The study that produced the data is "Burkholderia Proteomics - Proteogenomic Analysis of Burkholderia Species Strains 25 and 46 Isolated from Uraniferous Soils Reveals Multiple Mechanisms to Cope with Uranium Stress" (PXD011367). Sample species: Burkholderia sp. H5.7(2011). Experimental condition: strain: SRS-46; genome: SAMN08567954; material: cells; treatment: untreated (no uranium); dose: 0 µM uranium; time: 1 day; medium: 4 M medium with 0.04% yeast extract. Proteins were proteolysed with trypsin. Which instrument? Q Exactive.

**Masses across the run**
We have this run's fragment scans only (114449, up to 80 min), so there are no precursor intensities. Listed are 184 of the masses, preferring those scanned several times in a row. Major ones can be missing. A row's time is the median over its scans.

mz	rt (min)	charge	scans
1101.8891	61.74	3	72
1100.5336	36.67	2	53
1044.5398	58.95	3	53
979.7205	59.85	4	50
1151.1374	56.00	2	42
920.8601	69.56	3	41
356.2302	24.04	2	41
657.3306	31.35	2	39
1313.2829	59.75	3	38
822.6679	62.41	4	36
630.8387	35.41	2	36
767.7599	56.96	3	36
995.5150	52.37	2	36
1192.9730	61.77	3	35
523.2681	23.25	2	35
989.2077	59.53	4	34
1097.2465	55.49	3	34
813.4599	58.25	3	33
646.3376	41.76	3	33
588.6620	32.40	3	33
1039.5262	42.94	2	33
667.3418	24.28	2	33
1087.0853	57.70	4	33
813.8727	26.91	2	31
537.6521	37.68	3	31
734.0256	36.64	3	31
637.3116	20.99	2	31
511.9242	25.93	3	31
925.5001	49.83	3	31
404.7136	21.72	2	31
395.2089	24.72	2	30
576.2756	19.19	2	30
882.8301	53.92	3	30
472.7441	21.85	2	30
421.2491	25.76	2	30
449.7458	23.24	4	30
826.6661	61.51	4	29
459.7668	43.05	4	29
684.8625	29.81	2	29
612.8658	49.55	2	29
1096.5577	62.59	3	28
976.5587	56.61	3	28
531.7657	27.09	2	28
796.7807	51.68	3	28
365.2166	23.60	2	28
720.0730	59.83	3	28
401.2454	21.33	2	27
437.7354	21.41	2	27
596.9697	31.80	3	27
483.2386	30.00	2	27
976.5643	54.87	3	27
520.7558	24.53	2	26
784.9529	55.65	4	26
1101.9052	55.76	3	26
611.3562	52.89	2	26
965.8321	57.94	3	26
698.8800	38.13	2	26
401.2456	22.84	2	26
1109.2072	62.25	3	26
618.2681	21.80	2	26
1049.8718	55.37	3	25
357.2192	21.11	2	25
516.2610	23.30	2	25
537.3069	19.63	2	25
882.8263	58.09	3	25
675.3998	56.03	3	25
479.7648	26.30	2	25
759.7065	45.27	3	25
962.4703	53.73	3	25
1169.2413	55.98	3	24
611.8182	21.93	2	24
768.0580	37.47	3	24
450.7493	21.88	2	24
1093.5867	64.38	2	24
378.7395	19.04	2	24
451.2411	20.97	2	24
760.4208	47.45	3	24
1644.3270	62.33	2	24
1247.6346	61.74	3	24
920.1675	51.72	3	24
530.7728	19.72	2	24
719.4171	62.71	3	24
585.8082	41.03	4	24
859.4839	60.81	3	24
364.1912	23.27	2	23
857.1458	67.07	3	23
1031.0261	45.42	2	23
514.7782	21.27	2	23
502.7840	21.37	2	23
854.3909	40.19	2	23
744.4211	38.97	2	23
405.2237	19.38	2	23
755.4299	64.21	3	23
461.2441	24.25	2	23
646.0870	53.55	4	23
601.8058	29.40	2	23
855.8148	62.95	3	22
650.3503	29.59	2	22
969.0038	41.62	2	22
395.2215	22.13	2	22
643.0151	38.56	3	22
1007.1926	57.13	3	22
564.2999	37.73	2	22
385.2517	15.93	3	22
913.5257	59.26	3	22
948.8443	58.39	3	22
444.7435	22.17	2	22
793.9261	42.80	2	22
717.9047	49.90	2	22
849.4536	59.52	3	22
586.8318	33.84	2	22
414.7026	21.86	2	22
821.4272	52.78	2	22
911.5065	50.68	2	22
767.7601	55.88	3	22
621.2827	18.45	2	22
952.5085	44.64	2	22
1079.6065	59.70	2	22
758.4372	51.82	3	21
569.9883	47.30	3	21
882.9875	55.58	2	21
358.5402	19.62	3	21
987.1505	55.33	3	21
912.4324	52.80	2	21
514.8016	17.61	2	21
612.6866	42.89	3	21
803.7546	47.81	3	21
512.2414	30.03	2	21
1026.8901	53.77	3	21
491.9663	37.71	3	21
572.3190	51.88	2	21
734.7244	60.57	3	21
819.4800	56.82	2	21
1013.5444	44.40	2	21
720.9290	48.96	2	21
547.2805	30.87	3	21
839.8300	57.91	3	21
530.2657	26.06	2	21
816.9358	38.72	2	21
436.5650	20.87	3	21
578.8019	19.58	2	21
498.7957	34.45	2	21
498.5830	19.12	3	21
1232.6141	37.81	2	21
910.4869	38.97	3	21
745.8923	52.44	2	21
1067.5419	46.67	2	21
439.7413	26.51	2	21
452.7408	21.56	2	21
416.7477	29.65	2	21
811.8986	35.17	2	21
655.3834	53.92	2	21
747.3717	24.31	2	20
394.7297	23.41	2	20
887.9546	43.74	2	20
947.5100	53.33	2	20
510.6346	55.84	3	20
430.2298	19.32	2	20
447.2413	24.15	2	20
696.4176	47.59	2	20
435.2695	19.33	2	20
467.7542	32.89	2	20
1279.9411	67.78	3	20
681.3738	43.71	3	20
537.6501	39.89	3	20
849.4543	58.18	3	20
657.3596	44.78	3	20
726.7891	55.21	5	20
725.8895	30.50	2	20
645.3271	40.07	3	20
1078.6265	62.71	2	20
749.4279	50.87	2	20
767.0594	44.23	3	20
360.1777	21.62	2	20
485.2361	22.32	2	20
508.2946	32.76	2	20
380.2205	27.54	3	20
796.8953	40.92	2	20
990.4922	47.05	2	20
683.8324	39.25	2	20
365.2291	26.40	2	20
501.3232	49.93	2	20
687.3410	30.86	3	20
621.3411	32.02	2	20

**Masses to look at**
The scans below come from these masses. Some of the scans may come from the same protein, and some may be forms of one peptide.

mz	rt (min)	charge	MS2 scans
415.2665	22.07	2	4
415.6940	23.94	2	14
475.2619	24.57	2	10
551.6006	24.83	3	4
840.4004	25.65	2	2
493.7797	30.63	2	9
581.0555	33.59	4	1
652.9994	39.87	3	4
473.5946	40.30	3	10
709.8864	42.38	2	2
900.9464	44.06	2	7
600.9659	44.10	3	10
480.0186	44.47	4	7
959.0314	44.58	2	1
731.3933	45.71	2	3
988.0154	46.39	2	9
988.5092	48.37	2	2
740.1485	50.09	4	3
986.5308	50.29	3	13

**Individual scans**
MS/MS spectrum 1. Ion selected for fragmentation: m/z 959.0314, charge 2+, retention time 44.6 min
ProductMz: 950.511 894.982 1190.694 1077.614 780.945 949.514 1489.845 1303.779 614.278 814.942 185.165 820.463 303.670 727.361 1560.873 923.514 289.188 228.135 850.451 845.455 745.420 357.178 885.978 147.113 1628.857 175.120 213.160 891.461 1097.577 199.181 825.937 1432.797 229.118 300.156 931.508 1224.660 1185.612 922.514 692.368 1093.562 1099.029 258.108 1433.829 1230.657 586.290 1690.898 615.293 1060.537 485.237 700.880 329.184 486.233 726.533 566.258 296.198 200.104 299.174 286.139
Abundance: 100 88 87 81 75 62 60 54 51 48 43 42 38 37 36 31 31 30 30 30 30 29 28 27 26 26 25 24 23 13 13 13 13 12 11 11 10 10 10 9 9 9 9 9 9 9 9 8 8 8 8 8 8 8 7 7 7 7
Shortlist:
#1 AGVEAGEILKEFRIDAAK, 99%
Fragment matches:
147.11 → y1
289.19 → y3
820.46 → y7
949.51 → y8
1077.61 → y9
1190.69 → y10
1303.78 → y11
1432.80 → y12
1489.85 → y13
745.42 → y13 2+
1560.87 → y14
780.95 → y14 2+
845.46 → y15 2+
894.98 → y16 2+
923.51 → y17 2+
228.14 → b3
357.18 → b4
485.24 → b6
614.28 → b7
727.36 → b8
1097.58 → b11
700.88 → b13 2+
1628.86 → b15
814.94 → b15 2+
850.45 → b16 2+
885.98 → b17 2+
931.51 → y8-H2O
692.37 → b13-NH3 2+
329.18 → a4
950.51 → parent-NH3 2+
229.12 → int VE
258.11 → int EAG
286.14 → int GVE
300.16 → int VEA

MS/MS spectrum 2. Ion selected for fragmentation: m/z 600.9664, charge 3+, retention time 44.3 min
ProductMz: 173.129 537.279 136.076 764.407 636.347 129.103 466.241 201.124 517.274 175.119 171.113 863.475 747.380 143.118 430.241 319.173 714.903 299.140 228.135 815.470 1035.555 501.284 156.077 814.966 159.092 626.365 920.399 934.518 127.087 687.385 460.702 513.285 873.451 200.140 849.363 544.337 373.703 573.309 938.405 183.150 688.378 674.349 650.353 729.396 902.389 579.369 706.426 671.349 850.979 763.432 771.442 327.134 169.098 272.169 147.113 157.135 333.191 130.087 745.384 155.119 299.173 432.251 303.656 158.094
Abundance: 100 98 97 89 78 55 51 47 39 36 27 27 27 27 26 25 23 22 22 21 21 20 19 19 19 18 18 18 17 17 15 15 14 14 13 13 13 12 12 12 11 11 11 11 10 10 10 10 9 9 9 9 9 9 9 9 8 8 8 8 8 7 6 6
Shortlist:
#1 TVETDGYTAVQVAFGSR, 99%
Fragment matches:
175.12 → y1
319.17 → y3
466.24 → y4
537.28 → y5
636.35 → y6
764.41 → y7
863.48 → y8
934.52 → y9
1035.56 → y10
201.12 → b2
938.41 → b9
158.09 → y1-NH3
747.38 → y7-NH3
373.70 → y7-H2O 2+
849.36 → b8-H2O
920.40 → b9-H2O
173.13 → a2
143.12 → int AV-CO
171.11 → int AV
200.14 → int VQ-CO
228.14 → int VQ
299.17 → int AVQ
136.08 → immonium Y

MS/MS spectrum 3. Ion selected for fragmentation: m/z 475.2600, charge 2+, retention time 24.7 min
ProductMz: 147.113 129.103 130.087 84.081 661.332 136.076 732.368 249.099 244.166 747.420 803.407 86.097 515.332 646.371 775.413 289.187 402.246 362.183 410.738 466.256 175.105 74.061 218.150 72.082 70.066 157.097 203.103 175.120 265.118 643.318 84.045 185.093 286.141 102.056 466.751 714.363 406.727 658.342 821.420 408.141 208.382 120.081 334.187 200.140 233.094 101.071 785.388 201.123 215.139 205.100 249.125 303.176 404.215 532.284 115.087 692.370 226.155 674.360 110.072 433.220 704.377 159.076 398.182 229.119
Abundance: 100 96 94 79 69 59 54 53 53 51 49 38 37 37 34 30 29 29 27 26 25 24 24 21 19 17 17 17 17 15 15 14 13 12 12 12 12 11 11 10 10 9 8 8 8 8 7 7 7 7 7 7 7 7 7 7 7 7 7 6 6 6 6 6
Shortlist:
#1 EFRIDAAK, 99%
Fragment matches:
147.11 → y1
218.15 → y2
289.19 → y3
404.22 → y4
410.74 → y7 2+
433.22 → b3
661.33 → b5
732.37 → b6
803.41 → b7
129.10 → y1-H2O
130.09 → y1-NH3
200.14 → y2-H2O
201.12 → y2-NH3
643.32 → b5-H2O
714.36 → b6-H2O
785.39 → b7-H2O
102.06 → a1
249.13 → a2
704.38 → a6
775.41 → a7
466.26 → parent-H2O 2+
466.75 → parent-NH3 2+
84.05 → immonium E-H2O
84.08 → immonium K-NH3
86.10 → immonium L/I
120.08 → immonium F
Likely co-fragmented peptide: TTTMIVQR, 2+, precursor 475.26. Ions: y1 175.12, b2 203.10, y2 303.18, y3 402.25, y4 515.33, y5 646.37, y6 747.42

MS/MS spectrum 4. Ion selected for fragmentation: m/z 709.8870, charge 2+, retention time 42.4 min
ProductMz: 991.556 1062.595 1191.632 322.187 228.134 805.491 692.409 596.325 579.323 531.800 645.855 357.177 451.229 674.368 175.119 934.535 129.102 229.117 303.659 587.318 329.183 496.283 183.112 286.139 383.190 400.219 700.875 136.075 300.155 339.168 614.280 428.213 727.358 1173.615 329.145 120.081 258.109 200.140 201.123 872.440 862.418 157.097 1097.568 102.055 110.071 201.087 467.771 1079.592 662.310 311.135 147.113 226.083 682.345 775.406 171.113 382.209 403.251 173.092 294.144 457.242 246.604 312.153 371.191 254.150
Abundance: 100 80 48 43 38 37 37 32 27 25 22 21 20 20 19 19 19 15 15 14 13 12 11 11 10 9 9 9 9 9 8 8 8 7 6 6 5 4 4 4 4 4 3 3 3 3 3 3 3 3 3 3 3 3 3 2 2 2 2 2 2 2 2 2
Compared with scan 1, the neutral mass is about 498.29 Da lighter. Shared peaks include scan 1's b3, b4, b7, b8 and b11. Moved by the same mass: scan 1's y8 to 451.23 (y3 here), y9 to 579.32 (y4 here), y10 to 692.41 (y5 here), y11 to 805.49 (y6 here), y13 to 991.56 (y8 here).
Shortlist:
#1 AGVEAGEILKEFR, 99%
Fragment matches:
175.12 → y1
322.19 → y2
451.23 → y3
579.32 → y4
692.41 → y5
805.49 → y6
403.25 → y6 2+
934.54 → y7
467.77 → y7 2+
991.56 → y8
496.28 → y8 2+
1062.60 → y9
531.80 → y9 2+
1191.63 → y10
596.33 → y10 2+
645.86 → y11 2+
674.37 → y12 2+
228.13 → b3
357.18 → b4
428.21 → b5
614.28 → b7
727.36 → b8
1097.57 → b11
1173.62 → y10-H2O
587.32 → y10-H2O 2+
339.17 → b4-H2O
200.14 → a3
329.18 → a4
400.22 → a5
700.88 → parent-H2O 2+
129.10 → int GV-CO
157.10 → int GV
173.09 → int EA-CO
201.09 → int EA
201.12 → int VE-CO
229.12 → int VE
258.11 → int EAG
286.14 → int GVE
300.16 → int VEA
371.19 → int AGEI
102.06 → immonium E
120.08 → immonium F

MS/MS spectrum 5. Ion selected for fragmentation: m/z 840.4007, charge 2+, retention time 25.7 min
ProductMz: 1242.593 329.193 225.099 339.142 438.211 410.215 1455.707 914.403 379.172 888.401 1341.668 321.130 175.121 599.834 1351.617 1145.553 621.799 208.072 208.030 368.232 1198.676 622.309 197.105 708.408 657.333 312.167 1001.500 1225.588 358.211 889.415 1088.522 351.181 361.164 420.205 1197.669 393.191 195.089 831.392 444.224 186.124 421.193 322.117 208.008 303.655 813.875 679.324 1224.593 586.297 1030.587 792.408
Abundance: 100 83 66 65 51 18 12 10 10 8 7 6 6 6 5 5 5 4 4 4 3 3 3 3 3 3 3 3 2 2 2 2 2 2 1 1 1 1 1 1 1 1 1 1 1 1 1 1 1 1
Shortlist:
#1 SHNVPGSIGM[Carbamidomethyl]AQDPGR, 70%
Fragment matches:
175.12 → y1
329.19 → y3
444.22 → y4
831.39 → y7
888.40 → y8
1001.50 → y9
1088.52 → y10
1145.55 → y11
1242.59 → y12
621.80 → y12 2+
1341.67 → y13
1455.71 → y14
225.10 → b2
339.14 → b3
438.21 → b4
679.32 → b7
792.41 → b8
1351.62 → b13
312.17 → y3-NH3
1224.59 → y12-H2O
1225.59 → y12-NH3
321.13 → b3-H2O
322.12 → b3-NH3
420.21 → b4-H2O
421.19 → b4-NH3
197.11 → a2
410.22 → a4
351.18 → int HNV

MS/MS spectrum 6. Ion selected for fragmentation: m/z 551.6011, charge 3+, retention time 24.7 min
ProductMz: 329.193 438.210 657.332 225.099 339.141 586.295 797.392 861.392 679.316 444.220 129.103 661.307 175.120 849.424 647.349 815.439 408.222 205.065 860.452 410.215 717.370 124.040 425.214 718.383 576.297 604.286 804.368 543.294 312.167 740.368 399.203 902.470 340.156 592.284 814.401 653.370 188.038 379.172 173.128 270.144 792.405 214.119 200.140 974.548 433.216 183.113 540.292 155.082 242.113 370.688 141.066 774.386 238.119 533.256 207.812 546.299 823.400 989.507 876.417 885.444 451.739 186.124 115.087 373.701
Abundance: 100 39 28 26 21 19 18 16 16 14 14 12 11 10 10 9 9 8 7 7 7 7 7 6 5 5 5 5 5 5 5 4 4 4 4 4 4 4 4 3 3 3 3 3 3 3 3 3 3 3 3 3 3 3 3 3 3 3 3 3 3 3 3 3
Shortlist: no peptide assigned

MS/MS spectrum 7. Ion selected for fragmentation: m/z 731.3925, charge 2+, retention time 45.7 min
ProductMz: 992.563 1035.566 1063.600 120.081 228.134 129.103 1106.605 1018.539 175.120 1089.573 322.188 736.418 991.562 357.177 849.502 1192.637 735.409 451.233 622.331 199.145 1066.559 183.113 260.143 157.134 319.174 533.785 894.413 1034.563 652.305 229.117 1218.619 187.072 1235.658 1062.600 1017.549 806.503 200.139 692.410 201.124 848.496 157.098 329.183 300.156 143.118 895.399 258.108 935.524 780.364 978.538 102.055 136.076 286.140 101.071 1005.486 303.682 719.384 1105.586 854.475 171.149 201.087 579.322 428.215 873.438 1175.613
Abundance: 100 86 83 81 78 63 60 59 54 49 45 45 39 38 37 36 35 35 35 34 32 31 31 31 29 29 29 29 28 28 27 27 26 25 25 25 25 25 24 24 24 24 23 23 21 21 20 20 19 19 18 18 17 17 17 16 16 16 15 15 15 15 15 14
Relative to scan 4, the neutral mass is about 43.01 Da heavier. Recurring here: that scan's b3, b4, b5, y1, y2 and y3. Moved by the same mass: that scan's y4 to 622.33, y5 to 735.41, y6 to 848.50, y8 to 1034.56.
Shortlist:
#1 AGVEAGEILK[Carbamyl]EFR, 90%
Fragment matches:
175.12 → y1
322.19 → y2
451.23 → y3
622.33 → y4
735.41 → y5
848.50 → y6
1034.56 → y8
228.13 → b3
357.18 → b4
428.22 → b5
101.07 → a2
200.14 → a3
329.18 → a4
258.11 → int EAG
286.14 → int GVE
300.16 → int VEA
102.06 → immonium E
120.08 → immonium F

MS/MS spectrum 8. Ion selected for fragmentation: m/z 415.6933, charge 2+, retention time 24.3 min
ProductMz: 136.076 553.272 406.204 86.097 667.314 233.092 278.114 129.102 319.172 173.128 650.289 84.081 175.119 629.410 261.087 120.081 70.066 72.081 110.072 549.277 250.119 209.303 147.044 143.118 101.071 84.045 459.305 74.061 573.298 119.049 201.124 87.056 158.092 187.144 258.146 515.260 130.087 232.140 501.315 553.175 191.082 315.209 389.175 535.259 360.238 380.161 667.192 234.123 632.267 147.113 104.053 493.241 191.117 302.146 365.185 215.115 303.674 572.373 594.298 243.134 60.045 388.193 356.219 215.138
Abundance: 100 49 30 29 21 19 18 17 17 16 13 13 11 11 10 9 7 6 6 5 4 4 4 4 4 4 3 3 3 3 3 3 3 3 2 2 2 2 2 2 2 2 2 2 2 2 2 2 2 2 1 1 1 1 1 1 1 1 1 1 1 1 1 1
Shortlist:
#1 YNFSSGR, 99%
Fragment matches:
175.12 → y1
232.14 → y2
319.17 → y3
406.20 → y4
553.27 → y5
667.31 → y6
278.11 → b2
158.09 → y1-NH3
215.12 → y2-NH3
302.15 → y3-NH3
388.19 → y4-H2O
389.18 → y4-NH3
535.26 → y5-H2O
650.29 → y6-NH3
261.09 → b2-NH3
250.12 → a2
60.05 → immonium S
87.06 → immonium N
120.08 → immonium F
136.08 → immonium Y

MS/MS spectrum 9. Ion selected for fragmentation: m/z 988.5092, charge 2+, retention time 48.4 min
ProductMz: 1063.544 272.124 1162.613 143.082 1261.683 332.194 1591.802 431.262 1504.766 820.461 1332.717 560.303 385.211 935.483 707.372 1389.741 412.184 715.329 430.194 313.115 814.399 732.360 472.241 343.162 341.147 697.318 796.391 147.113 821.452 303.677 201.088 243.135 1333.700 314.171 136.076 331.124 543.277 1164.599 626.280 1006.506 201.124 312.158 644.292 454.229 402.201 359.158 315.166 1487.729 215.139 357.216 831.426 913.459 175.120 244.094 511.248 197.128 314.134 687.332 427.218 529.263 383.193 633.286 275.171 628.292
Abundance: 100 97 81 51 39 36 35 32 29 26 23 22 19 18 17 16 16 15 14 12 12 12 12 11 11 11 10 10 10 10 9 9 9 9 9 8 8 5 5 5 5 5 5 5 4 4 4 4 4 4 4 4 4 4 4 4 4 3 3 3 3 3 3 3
Shortlist:
#1 AAELSN[Deamidated]GAVVGADLFEVGQK, 99%
Fragment matches:
147.11 → y1
275.17 → y2
332.19 → y3
431.26 → y4
560.30 → y5
707.37 → y6
820.46 → y7
935.48 → y8
1063.54 → y10
1162.61 → y11
1261.68 → y12
1332.72 → y13
1389.74 → y14
1504.77 → y15
1591.80 → y16
143.08 → b2
272.12 → b3
385.21 → b4
472.24 → b5
644.29 → b7
715.33 → b8
814.40 → b9
913.46 → b10
315.17 → y3-NH3
543.28 → y5-NH3
1487.73 → y15-NH3
454.23 → b5-H2O
626.28 → b7-H2O
697.32 → b8-H2O
357.22 → a4
687.33 → a8
201.09 → int AE
201.12 → int LS
215.14 → int EL-CO
243.14 → int EL
244.09 → int N[Deamidated]GA
314.17 → int AEL
331.12 → int SN[Deamidated]GA
343.16 → int N[Deamidated]GAV

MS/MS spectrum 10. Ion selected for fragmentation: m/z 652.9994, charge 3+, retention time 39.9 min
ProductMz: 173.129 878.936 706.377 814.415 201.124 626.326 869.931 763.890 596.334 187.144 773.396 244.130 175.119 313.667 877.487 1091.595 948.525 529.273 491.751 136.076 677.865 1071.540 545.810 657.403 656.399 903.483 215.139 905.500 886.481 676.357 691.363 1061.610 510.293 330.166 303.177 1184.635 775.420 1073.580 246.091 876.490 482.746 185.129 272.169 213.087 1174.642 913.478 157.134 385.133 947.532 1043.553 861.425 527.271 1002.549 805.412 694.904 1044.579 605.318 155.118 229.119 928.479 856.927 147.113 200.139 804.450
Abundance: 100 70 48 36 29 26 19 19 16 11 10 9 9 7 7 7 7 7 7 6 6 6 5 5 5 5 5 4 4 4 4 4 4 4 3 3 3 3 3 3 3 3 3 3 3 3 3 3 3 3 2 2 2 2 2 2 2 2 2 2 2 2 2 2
Shortlist:
#1 TVETDGYTAVQVAFGSRR, 99%
Fragment matches:
175.12 → y1
510.29 → y9 2+
545.81 → y10 2+
596.33 → y11 2+
677.87 → y12 2+
706.38 → y13 2+
763.89 → y14 2+
814.42 → y15 2+
878.94 → y16 2+
201.12 → b2
330.17 → b3
605.32 → y5-NH3
676.36 → y6-NH3
775.42 → y7-NH3
903.48 → y8-NH3
1002.55 → y9-NH3
1073.58 → y10-NH3
1174.64 → y11-NH3
805.41 → y15-H2O 2+
869.93 → y16-H2O 2+
173.13 → a2
229.12 → int VE
136.08 → immonium Y
Likely co-fragmented peptide: QLRDTLGESALFPPEQR, 3+, precursor 653.01. Ions: y2 303.18, y4 529.27, y5 626.33, y6 773.40, y7 886.48, b8 913.48, b10 1071.54, b11 1184.64

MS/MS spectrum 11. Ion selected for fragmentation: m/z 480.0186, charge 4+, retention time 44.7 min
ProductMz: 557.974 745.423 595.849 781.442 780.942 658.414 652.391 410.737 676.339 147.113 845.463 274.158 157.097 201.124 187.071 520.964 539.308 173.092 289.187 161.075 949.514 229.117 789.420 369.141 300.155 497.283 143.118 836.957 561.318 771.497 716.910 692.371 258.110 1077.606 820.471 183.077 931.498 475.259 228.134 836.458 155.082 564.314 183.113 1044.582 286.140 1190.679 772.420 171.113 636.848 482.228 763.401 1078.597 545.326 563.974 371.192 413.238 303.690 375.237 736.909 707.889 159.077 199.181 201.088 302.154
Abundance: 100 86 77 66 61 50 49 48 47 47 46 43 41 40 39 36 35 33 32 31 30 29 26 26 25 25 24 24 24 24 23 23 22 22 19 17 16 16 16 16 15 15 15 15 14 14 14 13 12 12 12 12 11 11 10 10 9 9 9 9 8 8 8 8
Same neutral mass as scan 1, in a different charge state and at about the same time. Shared peaks include that scan's y1, y3, y7, y8, y9, y13 2+, y14 2+ and y15 2+.
Shortlist:
#1 AGVEAGEILKEFRIDAAK, 99%
Fragment matches:
147.11 → y1
289.19 → y3
820.47 → y7
410.74 → y7 2+
274.16 → y7 3+
949.51 → y8
475.26 → y8 2+
1077.61 → y9
539.31 → y9 2+
595.85 → y10 2+
652.39 → y11 2+
716.91 → y12 2+
745.42 → y13 2+
497.28 → y13 3+
780.94 → y14 2+
520.96 → y14 3+
845.46 → y15 2+
563.97 → y15 3+
228.13 → b3
201.12 → y2-NH3
931.50 → y8-H2O
736.91 → y13-NH3 2+
836.46 → y15-H2O 2+
836.96 → y15-NH3 2+
692.37 → b13-NH3 2+
157.10 → int GV
159.08 → int GE-CO
173.09 → int EA-CO
183.08 → int EA-H2O
187.07 → int GE
201.09 → int EA
229.12 → int VE
258.11 → int EAG
286.14 → int GVE
300.16 → int VEA
371.19 → int AGEI
413.24 → int GEIL
561.32 → int KEFR
564.31 → y15 3+ isotope
781.44 → y14 2+ isotope

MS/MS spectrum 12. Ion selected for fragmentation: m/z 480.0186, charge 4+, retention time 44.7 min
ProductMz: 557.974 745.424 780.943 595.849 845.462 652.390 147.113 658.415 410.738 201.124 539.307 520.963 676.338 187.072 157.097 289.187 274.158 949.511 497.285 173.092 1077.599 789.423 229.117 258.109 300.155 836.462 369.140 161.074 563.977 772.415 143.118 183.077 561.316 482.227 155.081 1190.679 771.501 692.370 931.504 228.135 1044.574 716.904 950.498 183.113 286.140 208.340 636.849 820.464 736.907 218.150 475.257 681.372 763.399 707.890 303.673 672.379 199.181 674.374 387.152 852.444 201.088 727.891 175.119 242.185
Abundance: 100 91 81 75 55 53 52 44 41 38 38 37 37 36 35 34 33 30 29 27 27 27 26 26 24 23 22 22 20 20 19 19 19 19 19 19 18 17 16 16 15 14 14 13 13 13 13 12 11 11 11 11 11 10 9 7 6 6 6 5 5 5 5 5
The same precursor as scan 11 and at about the same time. Recurring here: scan 11's y11 2+, y12 2+, y13 2+, y13 3+, y14 2+, y14 3+, y15 2+ and y15 3+.
Shortlist:
#1 AGVEAGEILKEFRIDAAK, 99%
Fragment matches:
147.11 → y1
218.15 → y2
289.19 → y3
820.46 → y7
410.74 → y7 2+
274.16 → y7 3+
949.51 → y8
475.26 → y8 2+
1077.60 → y9
539.31 → y9 2+
1190.68 → y10
595.85 → y10 2+
652.39 → y11 2+
716.90 → y12 2+
745.42 → y13 2+
497.29 → y13 3+
780.94 → y14 2+
520.96 → y14 3+
845.46 → y15 2+
563.98 → y15 3+
228.14 → b3
201.12 → y2-NH3
931.50 → y8-H2O
736.91 → y13-NH3 2+
836.46 → y15-H2O 2+
692.37 → b13-NH3 2+
157.10 → int GV
173.09 → int EA-CO
183.08 → int EA-H2O
187.07 → int GE
201.09 → int EA
229.12 → int VE
242.19 → int LK
258.11 → int EAG
286.14 → int GVE
300.16 → int VEA
387.15 → int EAGE
561.32 → int KEFR

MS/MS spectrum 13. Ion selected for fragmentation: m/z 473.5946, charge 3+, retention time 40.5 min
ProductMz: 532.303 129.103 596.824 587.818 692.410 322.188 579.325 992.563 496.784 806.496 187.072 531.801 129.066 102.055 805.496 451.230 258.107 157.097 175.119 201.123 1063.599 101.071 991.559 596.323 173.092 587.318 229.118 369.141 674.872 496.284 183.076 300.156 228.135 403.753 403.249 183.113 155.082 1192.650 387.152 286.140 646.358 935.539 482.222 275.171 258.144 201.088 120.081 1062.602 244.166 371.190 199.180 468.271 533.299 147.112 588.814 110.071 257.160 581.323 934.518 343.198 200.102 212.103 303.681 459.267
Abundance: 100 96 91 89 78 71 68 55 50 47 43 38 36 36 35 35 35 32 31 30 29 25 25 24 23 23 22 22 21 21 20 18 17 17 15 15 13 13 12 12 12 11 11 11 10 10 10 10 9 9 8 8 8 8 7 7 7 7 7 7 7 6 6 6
The same neutral mass as scan 4, in a different charge state, but 2 min earlier. The peaks in common include that scan's y5, y6, y6 2+, y8, y8 2+, y9, y9 2+ and y10 2+.
Shortlist:
#1 AGVEAGEILKEFR, 99%
Fragment matches:
175.12 → y1
322.19 → y2
451.23 → y3
579.33 → y4
692.41 → y5
805.50 → y6
403.25 → y6 2+
991.56 → y8
496.28 → y8 2+
1062.60 → y9
531.80 → y9 2+
596.32 → y10 2+
129.07 → b2
228.14 → b3
587.32 → y10-H2O 2+
101.07 → a2
258.11 → int EAG
286.14 → int GVE
300.16 → int VEA
371.19 → int AGEI
387.15 → int EAGE
102.06 → immonium E
120.08 → immonium F

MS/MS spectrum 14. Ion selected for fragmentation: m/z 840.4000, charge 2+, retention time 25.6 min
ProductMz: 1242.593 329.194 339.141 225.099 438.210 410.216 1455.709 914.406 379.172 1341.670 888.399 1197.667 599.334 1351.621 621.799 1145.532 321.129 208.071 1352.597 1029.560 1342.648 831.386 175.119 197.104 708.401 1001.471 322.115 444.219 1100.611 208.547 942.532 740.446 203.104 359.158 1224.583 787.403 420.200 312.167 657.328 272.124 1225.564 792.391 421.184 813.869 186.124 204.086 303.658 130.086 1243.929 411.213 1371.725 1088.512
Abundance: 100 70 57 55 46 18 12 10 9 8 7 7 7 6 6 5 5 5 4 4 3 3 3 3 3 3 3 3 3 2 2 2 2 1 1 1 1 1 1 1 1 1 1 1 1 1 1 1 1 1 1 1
Shortlist:
#1 SHNVPGSIGM[Carbamidomethyl]AQDPGR, 70%
Fragment matches:
175.12 → y1
329.19 → y3
444.22 → y4
831.39 → y7
888.40 → y8
1001.47 → y9
1088.51 → y10
1145.53 → y11
1242.59 → y12
621.80 → y12 2+
1341.67 → y13
1455.71 → y14
225.10 → b2
339.14 → b3
438.21 → b4
792.39 → b8
1351.62 → b13
312.17 → y3-NH3
1224.58 → y12-H2O
1225.56 → y12-NH3
321.13 → b3-H2O
322.12 → b3-NH3
420.20 → b4-H2O
421.18 → b4-NH3
197.10 → a2
410.22 → a4

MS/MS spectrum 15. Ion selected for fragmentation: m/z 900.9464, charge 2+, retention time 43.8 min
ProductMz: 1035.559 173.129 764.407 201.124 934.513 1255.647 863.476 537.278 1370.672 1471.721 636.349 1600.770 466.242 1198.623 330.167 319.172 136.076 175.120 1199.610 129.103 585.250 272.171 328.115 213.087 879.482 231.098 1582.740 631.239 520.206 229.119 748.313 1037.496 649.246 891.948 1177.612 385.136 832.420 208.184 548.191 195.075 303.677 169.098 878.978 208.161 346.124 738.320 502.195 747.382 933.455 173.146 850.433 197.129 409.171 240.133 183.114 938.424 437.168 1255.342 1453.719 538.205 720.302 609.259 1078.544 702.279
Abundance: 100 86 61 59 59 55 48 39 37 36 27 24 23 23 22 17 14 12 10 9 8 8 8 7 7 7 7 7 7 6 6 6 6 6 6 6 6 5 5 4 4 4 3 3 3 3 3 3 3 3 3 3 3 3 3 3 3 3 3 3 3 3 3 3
Same neutral mass as scan 2, at another charge. The peaks in common include that scan's y3, y4, y5, y6, y7, y8, y9 and y10.
Shortlist:
#1 TVETDGYTAVQVAFGSR, 99%
Fragment matches:
175.12 → y1
319.17 → y3
466.24 → y4
537.28 → y5
636.35 → y6
764.41 → y7
863.48 → y8
934.51 → y9
1035.56 → y10
1198.62 → y11
1255.65 → y12
1370.67 → y13
1471.72 → y14
1600.77 → y15
201.12 → b2
330.17 → b3
747.38 → y7-NH3
1453.72 → y14-H2O
1582.74 → y15-H2O
183.11 → b2-H2O
585.25 → b6-H2O
748.31 → b7-H2O
173.13 → a2
213.09 → int ET-H2O
229.12 → int VE
231.10 → int ET
328.12 → int ETD-H2O
346.12 → int ETD
437.17 → int TDGY
136.08 → immonium Y

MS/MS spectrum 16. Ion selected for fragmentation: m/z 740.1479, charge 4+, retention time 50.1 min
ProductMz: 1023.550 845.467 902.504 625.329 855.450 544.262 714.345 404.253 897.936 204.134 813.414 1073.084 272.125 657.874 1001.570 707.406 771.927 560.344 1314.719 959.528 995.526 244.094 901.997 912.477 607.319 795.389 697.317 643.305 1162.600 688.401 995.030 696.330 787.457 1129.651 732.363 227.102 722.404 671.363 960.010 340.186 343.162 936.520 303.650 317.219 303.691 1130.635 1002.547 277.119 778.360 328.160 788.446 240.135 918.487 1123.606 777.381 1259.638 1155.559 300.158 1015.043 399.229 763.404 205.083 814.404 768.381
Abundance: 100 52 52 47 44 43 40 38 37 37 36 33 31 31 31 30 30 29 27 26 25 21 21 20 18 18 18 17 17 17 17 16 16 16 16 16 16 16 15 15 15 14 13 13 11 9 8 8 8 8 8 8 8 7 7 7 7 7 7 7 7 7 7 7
Shortlist:
#1 AAELSNGAVVGADLFEVGQKVDVQGVSIGK, 99%
Fragment matches:
204.13 → y2
317.22 → y3
404.25 → y4
560.34 → y6
688.40 → y7
787.46 → y8
902.50 → y9
1001.57 → y10
1129.65 → y11
1314.72 → y13
657.87 → y13 2+
707.41 → y14 2+
771.93 → y15 2+
845.47 → y16 2+
902.00 → y17 2+
959.53 → y18 2+
995.03 → y19 2+
1023.55 → y20 2+
1073.08 → y21 2+
272.13 → b3
643.31 → b7
714.35 → b8
813.41 → b9
912.48 → b10
1155.56 → b13
671.36 → y7-NH3
763.40 → y15-NH3 2+
1015.04 → y20-NH3 2+
696.33 → b8-H2O
697.32 → b8-NH3
795.39 → b9-H2O
244.09 → int GAD
277.12 → int FE
300.16 → int ADL
343.16 → int DVQ
995.53 → y19 2+ isotope

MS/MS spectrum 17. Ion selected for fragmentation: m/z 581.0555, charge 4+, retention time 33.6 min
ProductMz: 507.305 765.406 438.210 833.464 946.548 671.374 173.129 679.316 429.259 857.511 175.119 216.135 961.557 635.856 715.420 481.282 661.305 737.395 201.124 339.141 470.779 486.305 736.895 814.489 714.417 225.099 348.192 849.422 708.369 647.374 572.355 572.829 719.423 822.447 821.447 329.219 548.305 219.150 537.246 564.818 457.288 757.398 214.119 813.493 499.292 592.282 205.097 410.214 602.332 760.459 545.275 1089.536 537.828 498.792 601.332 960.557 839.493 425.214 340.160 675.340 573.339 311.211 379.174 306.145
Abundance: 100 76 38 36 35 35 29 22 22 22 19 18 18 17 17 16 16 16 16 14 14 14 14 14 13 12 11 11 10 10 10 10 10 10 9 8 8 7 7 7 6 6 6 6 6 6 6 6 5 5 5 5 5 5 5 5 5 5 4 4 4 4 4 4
Shortlist: none found

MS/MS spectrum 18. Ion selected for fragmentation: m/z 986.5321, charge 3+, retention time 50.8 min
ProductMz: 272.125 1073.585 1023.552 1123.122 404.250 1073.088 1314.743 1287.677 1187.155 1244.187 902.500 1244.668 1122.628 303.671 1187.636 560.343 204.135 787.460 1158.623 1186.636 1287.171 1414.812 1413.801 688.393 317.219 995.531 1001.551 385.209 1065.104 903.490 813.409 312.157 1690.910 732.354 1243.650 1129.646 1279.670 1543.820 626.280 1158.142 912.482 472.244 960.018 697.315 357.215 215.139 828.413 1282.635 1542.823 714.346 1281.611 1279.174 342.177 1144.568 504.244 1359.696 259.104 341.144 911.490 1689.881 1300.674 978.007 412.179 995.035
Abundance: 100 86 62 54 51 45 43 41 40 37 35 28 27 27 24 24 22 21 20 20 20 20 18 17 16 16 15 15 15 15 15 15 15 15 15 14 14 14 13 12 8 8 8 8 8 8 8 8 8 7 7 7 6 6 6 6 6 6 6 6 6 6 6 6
The same neutral mass as scan 16, at another charge. Shared peaks include that scan's y8, y9, y10, y11, y13, y19 2+, y20 2+ and y21 2+.
Shortlist:
#1 AAELSNGAVVGADLFEVGQKVDVQGVSIGK, 99%
Fragment matches:
204.14 → y2
317.22 → y3
404.25 → y4
560.34 → y6
688.39 → y7
787.46 → y8
902.50 → y9
1001.55 → y10
1129.65 → y11
1314.74 → y13
1413.80 → y14
1542.82 → y15
995.04 → y19 2+
1023.55 → y20 2+
1073.09 → y21 2+
1122.63 → y22 2+
1158.14 → y23 2+
1186.64 → y24 2+
1243.65 → y25 2+
1287.17 → y26 2+
272.13 → b3
385.21 → b4
472.24 → b5
714.35 → b8
813.41 → b9
912.48 → b10
626.28 → b7-NH3
697.32 → b8-NH3
357.22 → a4
259.10 → int SNG
342.18 → int NGAV
1073.59 → y21 2+ isotope
1123.12 → y22 2+ isotope
1287.68 → y26 2+ isotope
1414.81 → y14 isotope
1543.82 → y15 isotope

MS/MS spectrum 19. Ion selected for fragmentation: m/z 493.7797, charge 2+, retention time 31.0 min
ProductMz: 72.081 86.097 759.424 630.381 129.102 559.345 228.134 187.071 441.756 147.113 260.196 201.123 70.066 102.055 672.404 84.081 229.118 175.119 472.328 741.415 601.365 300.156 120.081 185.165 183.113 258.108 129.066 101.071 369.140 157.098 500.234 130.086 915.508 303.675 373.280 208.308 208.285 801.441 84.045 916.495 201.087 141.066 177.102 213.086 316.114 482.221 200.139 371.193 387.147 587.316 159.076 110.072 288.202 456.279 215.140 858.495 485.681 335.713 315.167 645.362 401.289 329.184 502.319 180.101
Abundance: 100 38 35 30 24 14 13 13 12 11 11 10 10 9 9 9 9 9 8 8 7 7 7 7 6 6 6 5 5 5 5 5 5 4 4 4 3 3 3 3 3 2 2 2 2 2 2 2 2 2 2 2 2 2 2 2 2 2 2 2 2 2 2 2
Compared with scan 4, this peptide measures about 432.21 Da lighter. The peaks in common include that scan's b3. Moved by the same mass: that scan's y4 to 147.11 (y1 here), y5 to 260.20 (y2 here), y6 to 373.28 (y3 here), y7 to 502.32 (y4 here), y8 to 559.35 (y5 here).
Shortlist:
#1 AGVEAGEILK, 99%
Fragment matches:
147.11 → y1
260.20 → y2
373.28 → y3
502.32 → y4
559.35 → y5
630.38 → y6
759.42 → y7
858.50 → y8
915.51 → y9
129.07 → b2
228.13 → b3
129.10 → y1-H2O
130.09 → y1-NH3
741.42 → y7-H2O
101.07 → a2
200.14 → a3
157.10 → int GV
201.09 → int EA
201.12 → int VE-CO
229.12 → int VE
258.11 → int EAG
300.16 → int VEA
371.19 → int AGEI
72.08 → immonium V
84.05 → immonium E-H2O
84.08 → immonium K-NH3
86.10 → immonium L/I
102.06 → immonium E
Likely co-fragmented peptide: ADEAEAILR, 2+, precursor 494.26. Ions: y1 175.12, b2 187.07, y2 288.20, b3 316.11, y3 401.29, y5 601.37, y6 672.40, y7 801.44

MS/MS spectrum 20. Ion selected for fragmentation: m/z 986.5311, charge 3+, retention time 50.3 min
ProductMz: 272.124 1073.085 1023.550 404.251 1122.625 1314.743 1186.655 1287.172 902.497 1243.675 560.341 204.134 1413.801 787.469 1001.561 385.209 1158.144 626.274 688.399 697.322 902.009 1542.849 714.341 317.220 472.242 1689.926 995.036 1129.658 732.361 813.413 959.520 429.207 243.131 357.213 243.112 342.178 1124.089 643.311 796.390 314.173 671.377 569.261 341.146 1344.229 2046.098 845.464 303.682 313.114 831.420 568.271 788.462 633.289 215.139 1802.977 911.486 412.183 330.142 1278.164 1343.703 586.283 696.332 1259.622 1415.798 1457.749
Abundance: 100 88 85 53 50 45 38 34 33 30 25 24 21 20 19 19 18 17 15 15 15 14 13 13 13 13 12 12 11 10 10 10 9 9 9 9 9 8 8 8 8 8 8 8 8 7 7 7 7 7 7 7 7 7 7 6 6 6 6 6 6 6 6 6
The same precursor as scan 18. Shared peaks include that scan's y19 2+, y20 2+, y21 2+, y22 2+, y23 2+, y24 2+, y25 2+ and y26 2+.
Shortlist:
#1 AAELSNGAVVGADLFEVGQKVDVQGVSIGK, 99%
Fragment matches:
204.13 → y2
317.22 → y3
404.25 → y4
560.34 → y6
688.40 → y7
787.47 → y8
902.50 → y9
1001.56 → y10
1129.66 → y11
1314.74 → y13
1413.80 → y14
1542.85 → y15
1689.93 → y16
845.46 → y16 2+
1802.98 → y17
902.01 → y17 2+
959.52 → y18 2+
995.04 → y19 2+
2046.10 → y20
1023.55 → y20 2+
1073.09 → y21 2+
1122.63 → y22 2+
1158.14 → y23 2+
1186.66 → y24 2+
1243.68 → y25 2+
1287.17 → y26 2+
272.12 → b3
385.21 → b4
472.24 → b5
586.28 → b6
643.31 → b7
714.34 → b8
813.41 → b9
671.38 → y7-NH3
1278.16 → y26-H2O 2+
568.27 → b6-H2O
569.26 → b6-NH3
626.27 → b7-NH3
696.33 → b8-H2O
697.32 → b8-NH3
796.39 → b9-NH3
357.21 → a4
314.17 → int AEL
330.14 → int SNGA
342.18 → int NGAV

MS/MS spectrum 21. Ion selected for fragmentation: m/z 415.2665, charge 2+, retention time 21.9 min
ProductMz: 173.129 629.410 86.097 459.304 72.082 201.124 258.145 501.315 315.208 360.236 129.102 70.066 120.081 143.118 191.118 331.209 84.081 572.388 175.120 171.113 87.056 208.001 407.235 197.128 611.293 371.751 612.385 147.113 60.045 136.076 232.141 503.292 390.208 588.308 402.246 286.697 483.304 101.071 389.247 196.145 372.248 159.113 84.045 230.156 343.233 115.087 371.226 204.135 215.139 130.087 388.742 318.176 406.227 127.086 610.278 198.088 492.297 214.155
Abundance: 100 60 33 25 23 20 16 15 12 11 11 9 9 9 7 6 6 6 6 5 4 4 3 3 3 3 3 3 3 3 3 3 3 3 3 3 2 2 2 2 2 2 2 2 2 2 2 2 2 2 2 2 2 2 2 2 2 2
Shortlist:
#1 SLGLVGRK, 99%
Fragment matches:
147.11 → y1
360.24 → y3
459.30 → y4
230.16 → y4 2+
572.39 → y5
286.70 → y5 2+
629.41 → y6
315.21 → y6 2+
371.75 → y7 2+
201.12 → b2
258.15 → b3
371.23 → b4
129.10 → y1-H2O
130.09 → y1-NH3
612.39 → y6-NH3
60.05 → a1
173.13 → a2
343.23 → a4
143.12 → int LG-CO
171.11 → int LG
72.08 → immonium V
84.08 → immonium K-NH3
86.10 → immonium L/I

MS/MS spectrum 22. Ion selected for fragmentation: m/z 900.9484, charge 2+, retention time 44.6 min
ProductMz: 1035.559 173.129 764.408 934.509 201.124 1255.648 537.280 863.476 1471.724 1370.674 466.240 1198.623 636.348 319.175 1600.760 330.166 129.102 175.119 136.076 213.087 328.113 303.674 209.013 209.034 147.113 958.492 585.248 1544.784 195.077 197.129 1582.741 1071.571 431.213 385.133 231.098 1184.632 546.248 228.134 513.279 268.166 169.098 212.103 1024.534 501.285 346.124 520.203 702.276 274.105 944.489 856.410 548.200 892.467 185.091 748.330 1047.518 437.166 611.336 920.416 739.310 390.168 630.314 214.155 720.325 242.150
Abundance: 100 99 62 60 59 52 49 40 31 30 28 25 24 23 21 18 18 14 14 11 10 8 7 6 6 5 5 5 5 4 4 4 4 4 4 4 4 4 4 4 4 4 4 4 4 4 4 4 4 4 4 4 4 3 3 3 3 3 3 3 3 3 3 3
The same precursor as scan 15. Shared peaks include that scan's y8, y9, y10, y11, y12, y13, y14 and y15.
Shortlist:
#1 TVETDGYTAVQVAFGSR, 99%
Fragment matches:
175.12 → y1
319.18 → y3
466.24 → y4
537.28 → y5
636.35 → y6
764.41 → y7
863.48 → y8
934.51 → y9
1035.56 → y10
1198.62 → y11
1255.65 → y12
1370.67 → y13
1471.72 → y14
1600.76 → y15
201.12 → b2
330.17 → b3
431.21 → b4
546.25 → b5
1582.74 → y15-H2O
585.25 → b6-H2O
173.13 → a2
213.09 → int ET-H2O
228.13 → int VQ
231.10 → int ET
274.11 → int TDG
328.11 → int ETD-H2O
346.12 → int ETD
437.17 → int TDGY
136.08 → immonium Y

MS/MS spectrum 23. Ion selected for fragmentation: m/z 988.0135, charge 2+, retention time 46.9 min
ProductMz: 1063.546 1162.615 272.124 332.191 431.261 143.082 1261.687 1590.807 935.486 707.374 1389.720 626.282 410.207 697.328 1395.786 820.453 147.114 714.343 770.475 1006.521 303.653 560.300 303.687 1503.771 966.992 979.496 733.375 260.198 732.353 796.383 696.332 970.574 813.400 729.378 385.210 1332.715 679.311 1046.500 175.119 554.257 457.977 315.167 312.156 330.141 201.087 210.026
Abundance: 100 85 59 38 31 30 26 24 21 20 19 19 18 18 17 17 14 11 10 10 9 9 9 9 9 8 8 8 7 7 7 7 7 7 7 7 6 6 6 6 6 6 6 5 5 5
Relative to scan 9, this peptide measures about 0.99 Da lighter. Recurring here: scan 9's y6, y7, y8, y10, y11, y12, y13 and y14. Shifted by that mass: scan 9's b8 to 714.34, b9 to 813.40, y15 to 1503.77, y16 to 1590.81.
Shortlist:
#1 AAELSNGAVVGADLFEVGQK, 99%
Fragment matches:
147.11 → y1
332.19 → y3
431.26 → y4
560.30 → y5
707.37 → y6
820.45 → y7
935.49 → y8
1006.52 → y9
1063.55 → y10
1162.62 → y11
1261.69 → y12
1332.72 → y13
1389.72 → y14
1503.77 → y15
1590.81 → y16
143.08 → b2
272.12 → b3
385.21 → b4
714.34 → b8
813.40 → b9
315.17 → y3-NH3
1046.50 → y10-NH3
626.28 → b7-NH3
696.33 → b8-H2O
697.33 → b8-NH3
796.38 → b9-NH3
979.50 → parent-NH3 2+
201.09 → int AE
330.14 → int SNGA

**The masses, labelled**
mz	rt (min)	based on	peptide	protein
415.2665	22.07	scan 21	SLGLVGRK	rplC
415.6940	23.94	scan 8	YNFSSGR	rplC
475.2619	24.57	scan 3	EFRIDAAK	rplC
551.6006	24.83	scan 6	unknown	-
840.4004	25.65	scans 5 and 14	SHNVPGSIGM[Carbamidomethyl]AQDPGR (uncertain)	rplC, if the peptide is right
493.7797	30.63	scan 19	AGVEAGEILK	rplC
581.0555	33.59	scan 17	unknown	-
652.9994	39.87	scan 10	TVETDGYTAVQVAFGSRR	rplC
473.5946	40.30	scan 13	AGVEAGEILKEFR	rplC
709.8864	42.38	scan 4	AGVEAGEILKEFR	rplC
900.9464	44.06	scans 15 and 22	TVETDGYTAVQVAFGSR	rplC
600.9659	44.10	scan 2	TVETDGYTAVQVAFGSR	rplC
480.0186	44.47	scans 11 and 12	AGVEAGEILKEFRIDAAK	rplC
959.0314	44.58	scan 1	AGVEAGEILKEFRIDAAK	rplC
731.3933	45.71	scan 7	AGVEAGEILK[Carbamyl]EFR	rplC
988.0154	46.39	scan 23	AAELSNGAVVGADLFEVGQK	rplC
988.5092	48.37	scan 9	AAELSN[Deamidated]GAVVGADLFEVGQK	rplC
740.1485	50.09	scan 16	AAELSNGAVVGADLFEVGQKVDVQGVSIGK	rplC
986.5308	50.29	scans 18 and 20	AAELSNGAVVGADLFEVGQKVDVQGVSIGK	rplC

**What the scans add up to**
- Scans 1, 2, 3, 4, 7, 8, 9, 10, 11, 12, 13, 15, 16, 18, 19, 20, 21, 22 and 23: 10 peptides of Large ribosomal subunit protein uL3 (rplC, A0A081V0Y6, Burkholderia cepacia). These scans cover residues 2-9, 40-57, 72-119 and 128-134 of its 216 residues. Scans 5 and 14 may belong here too.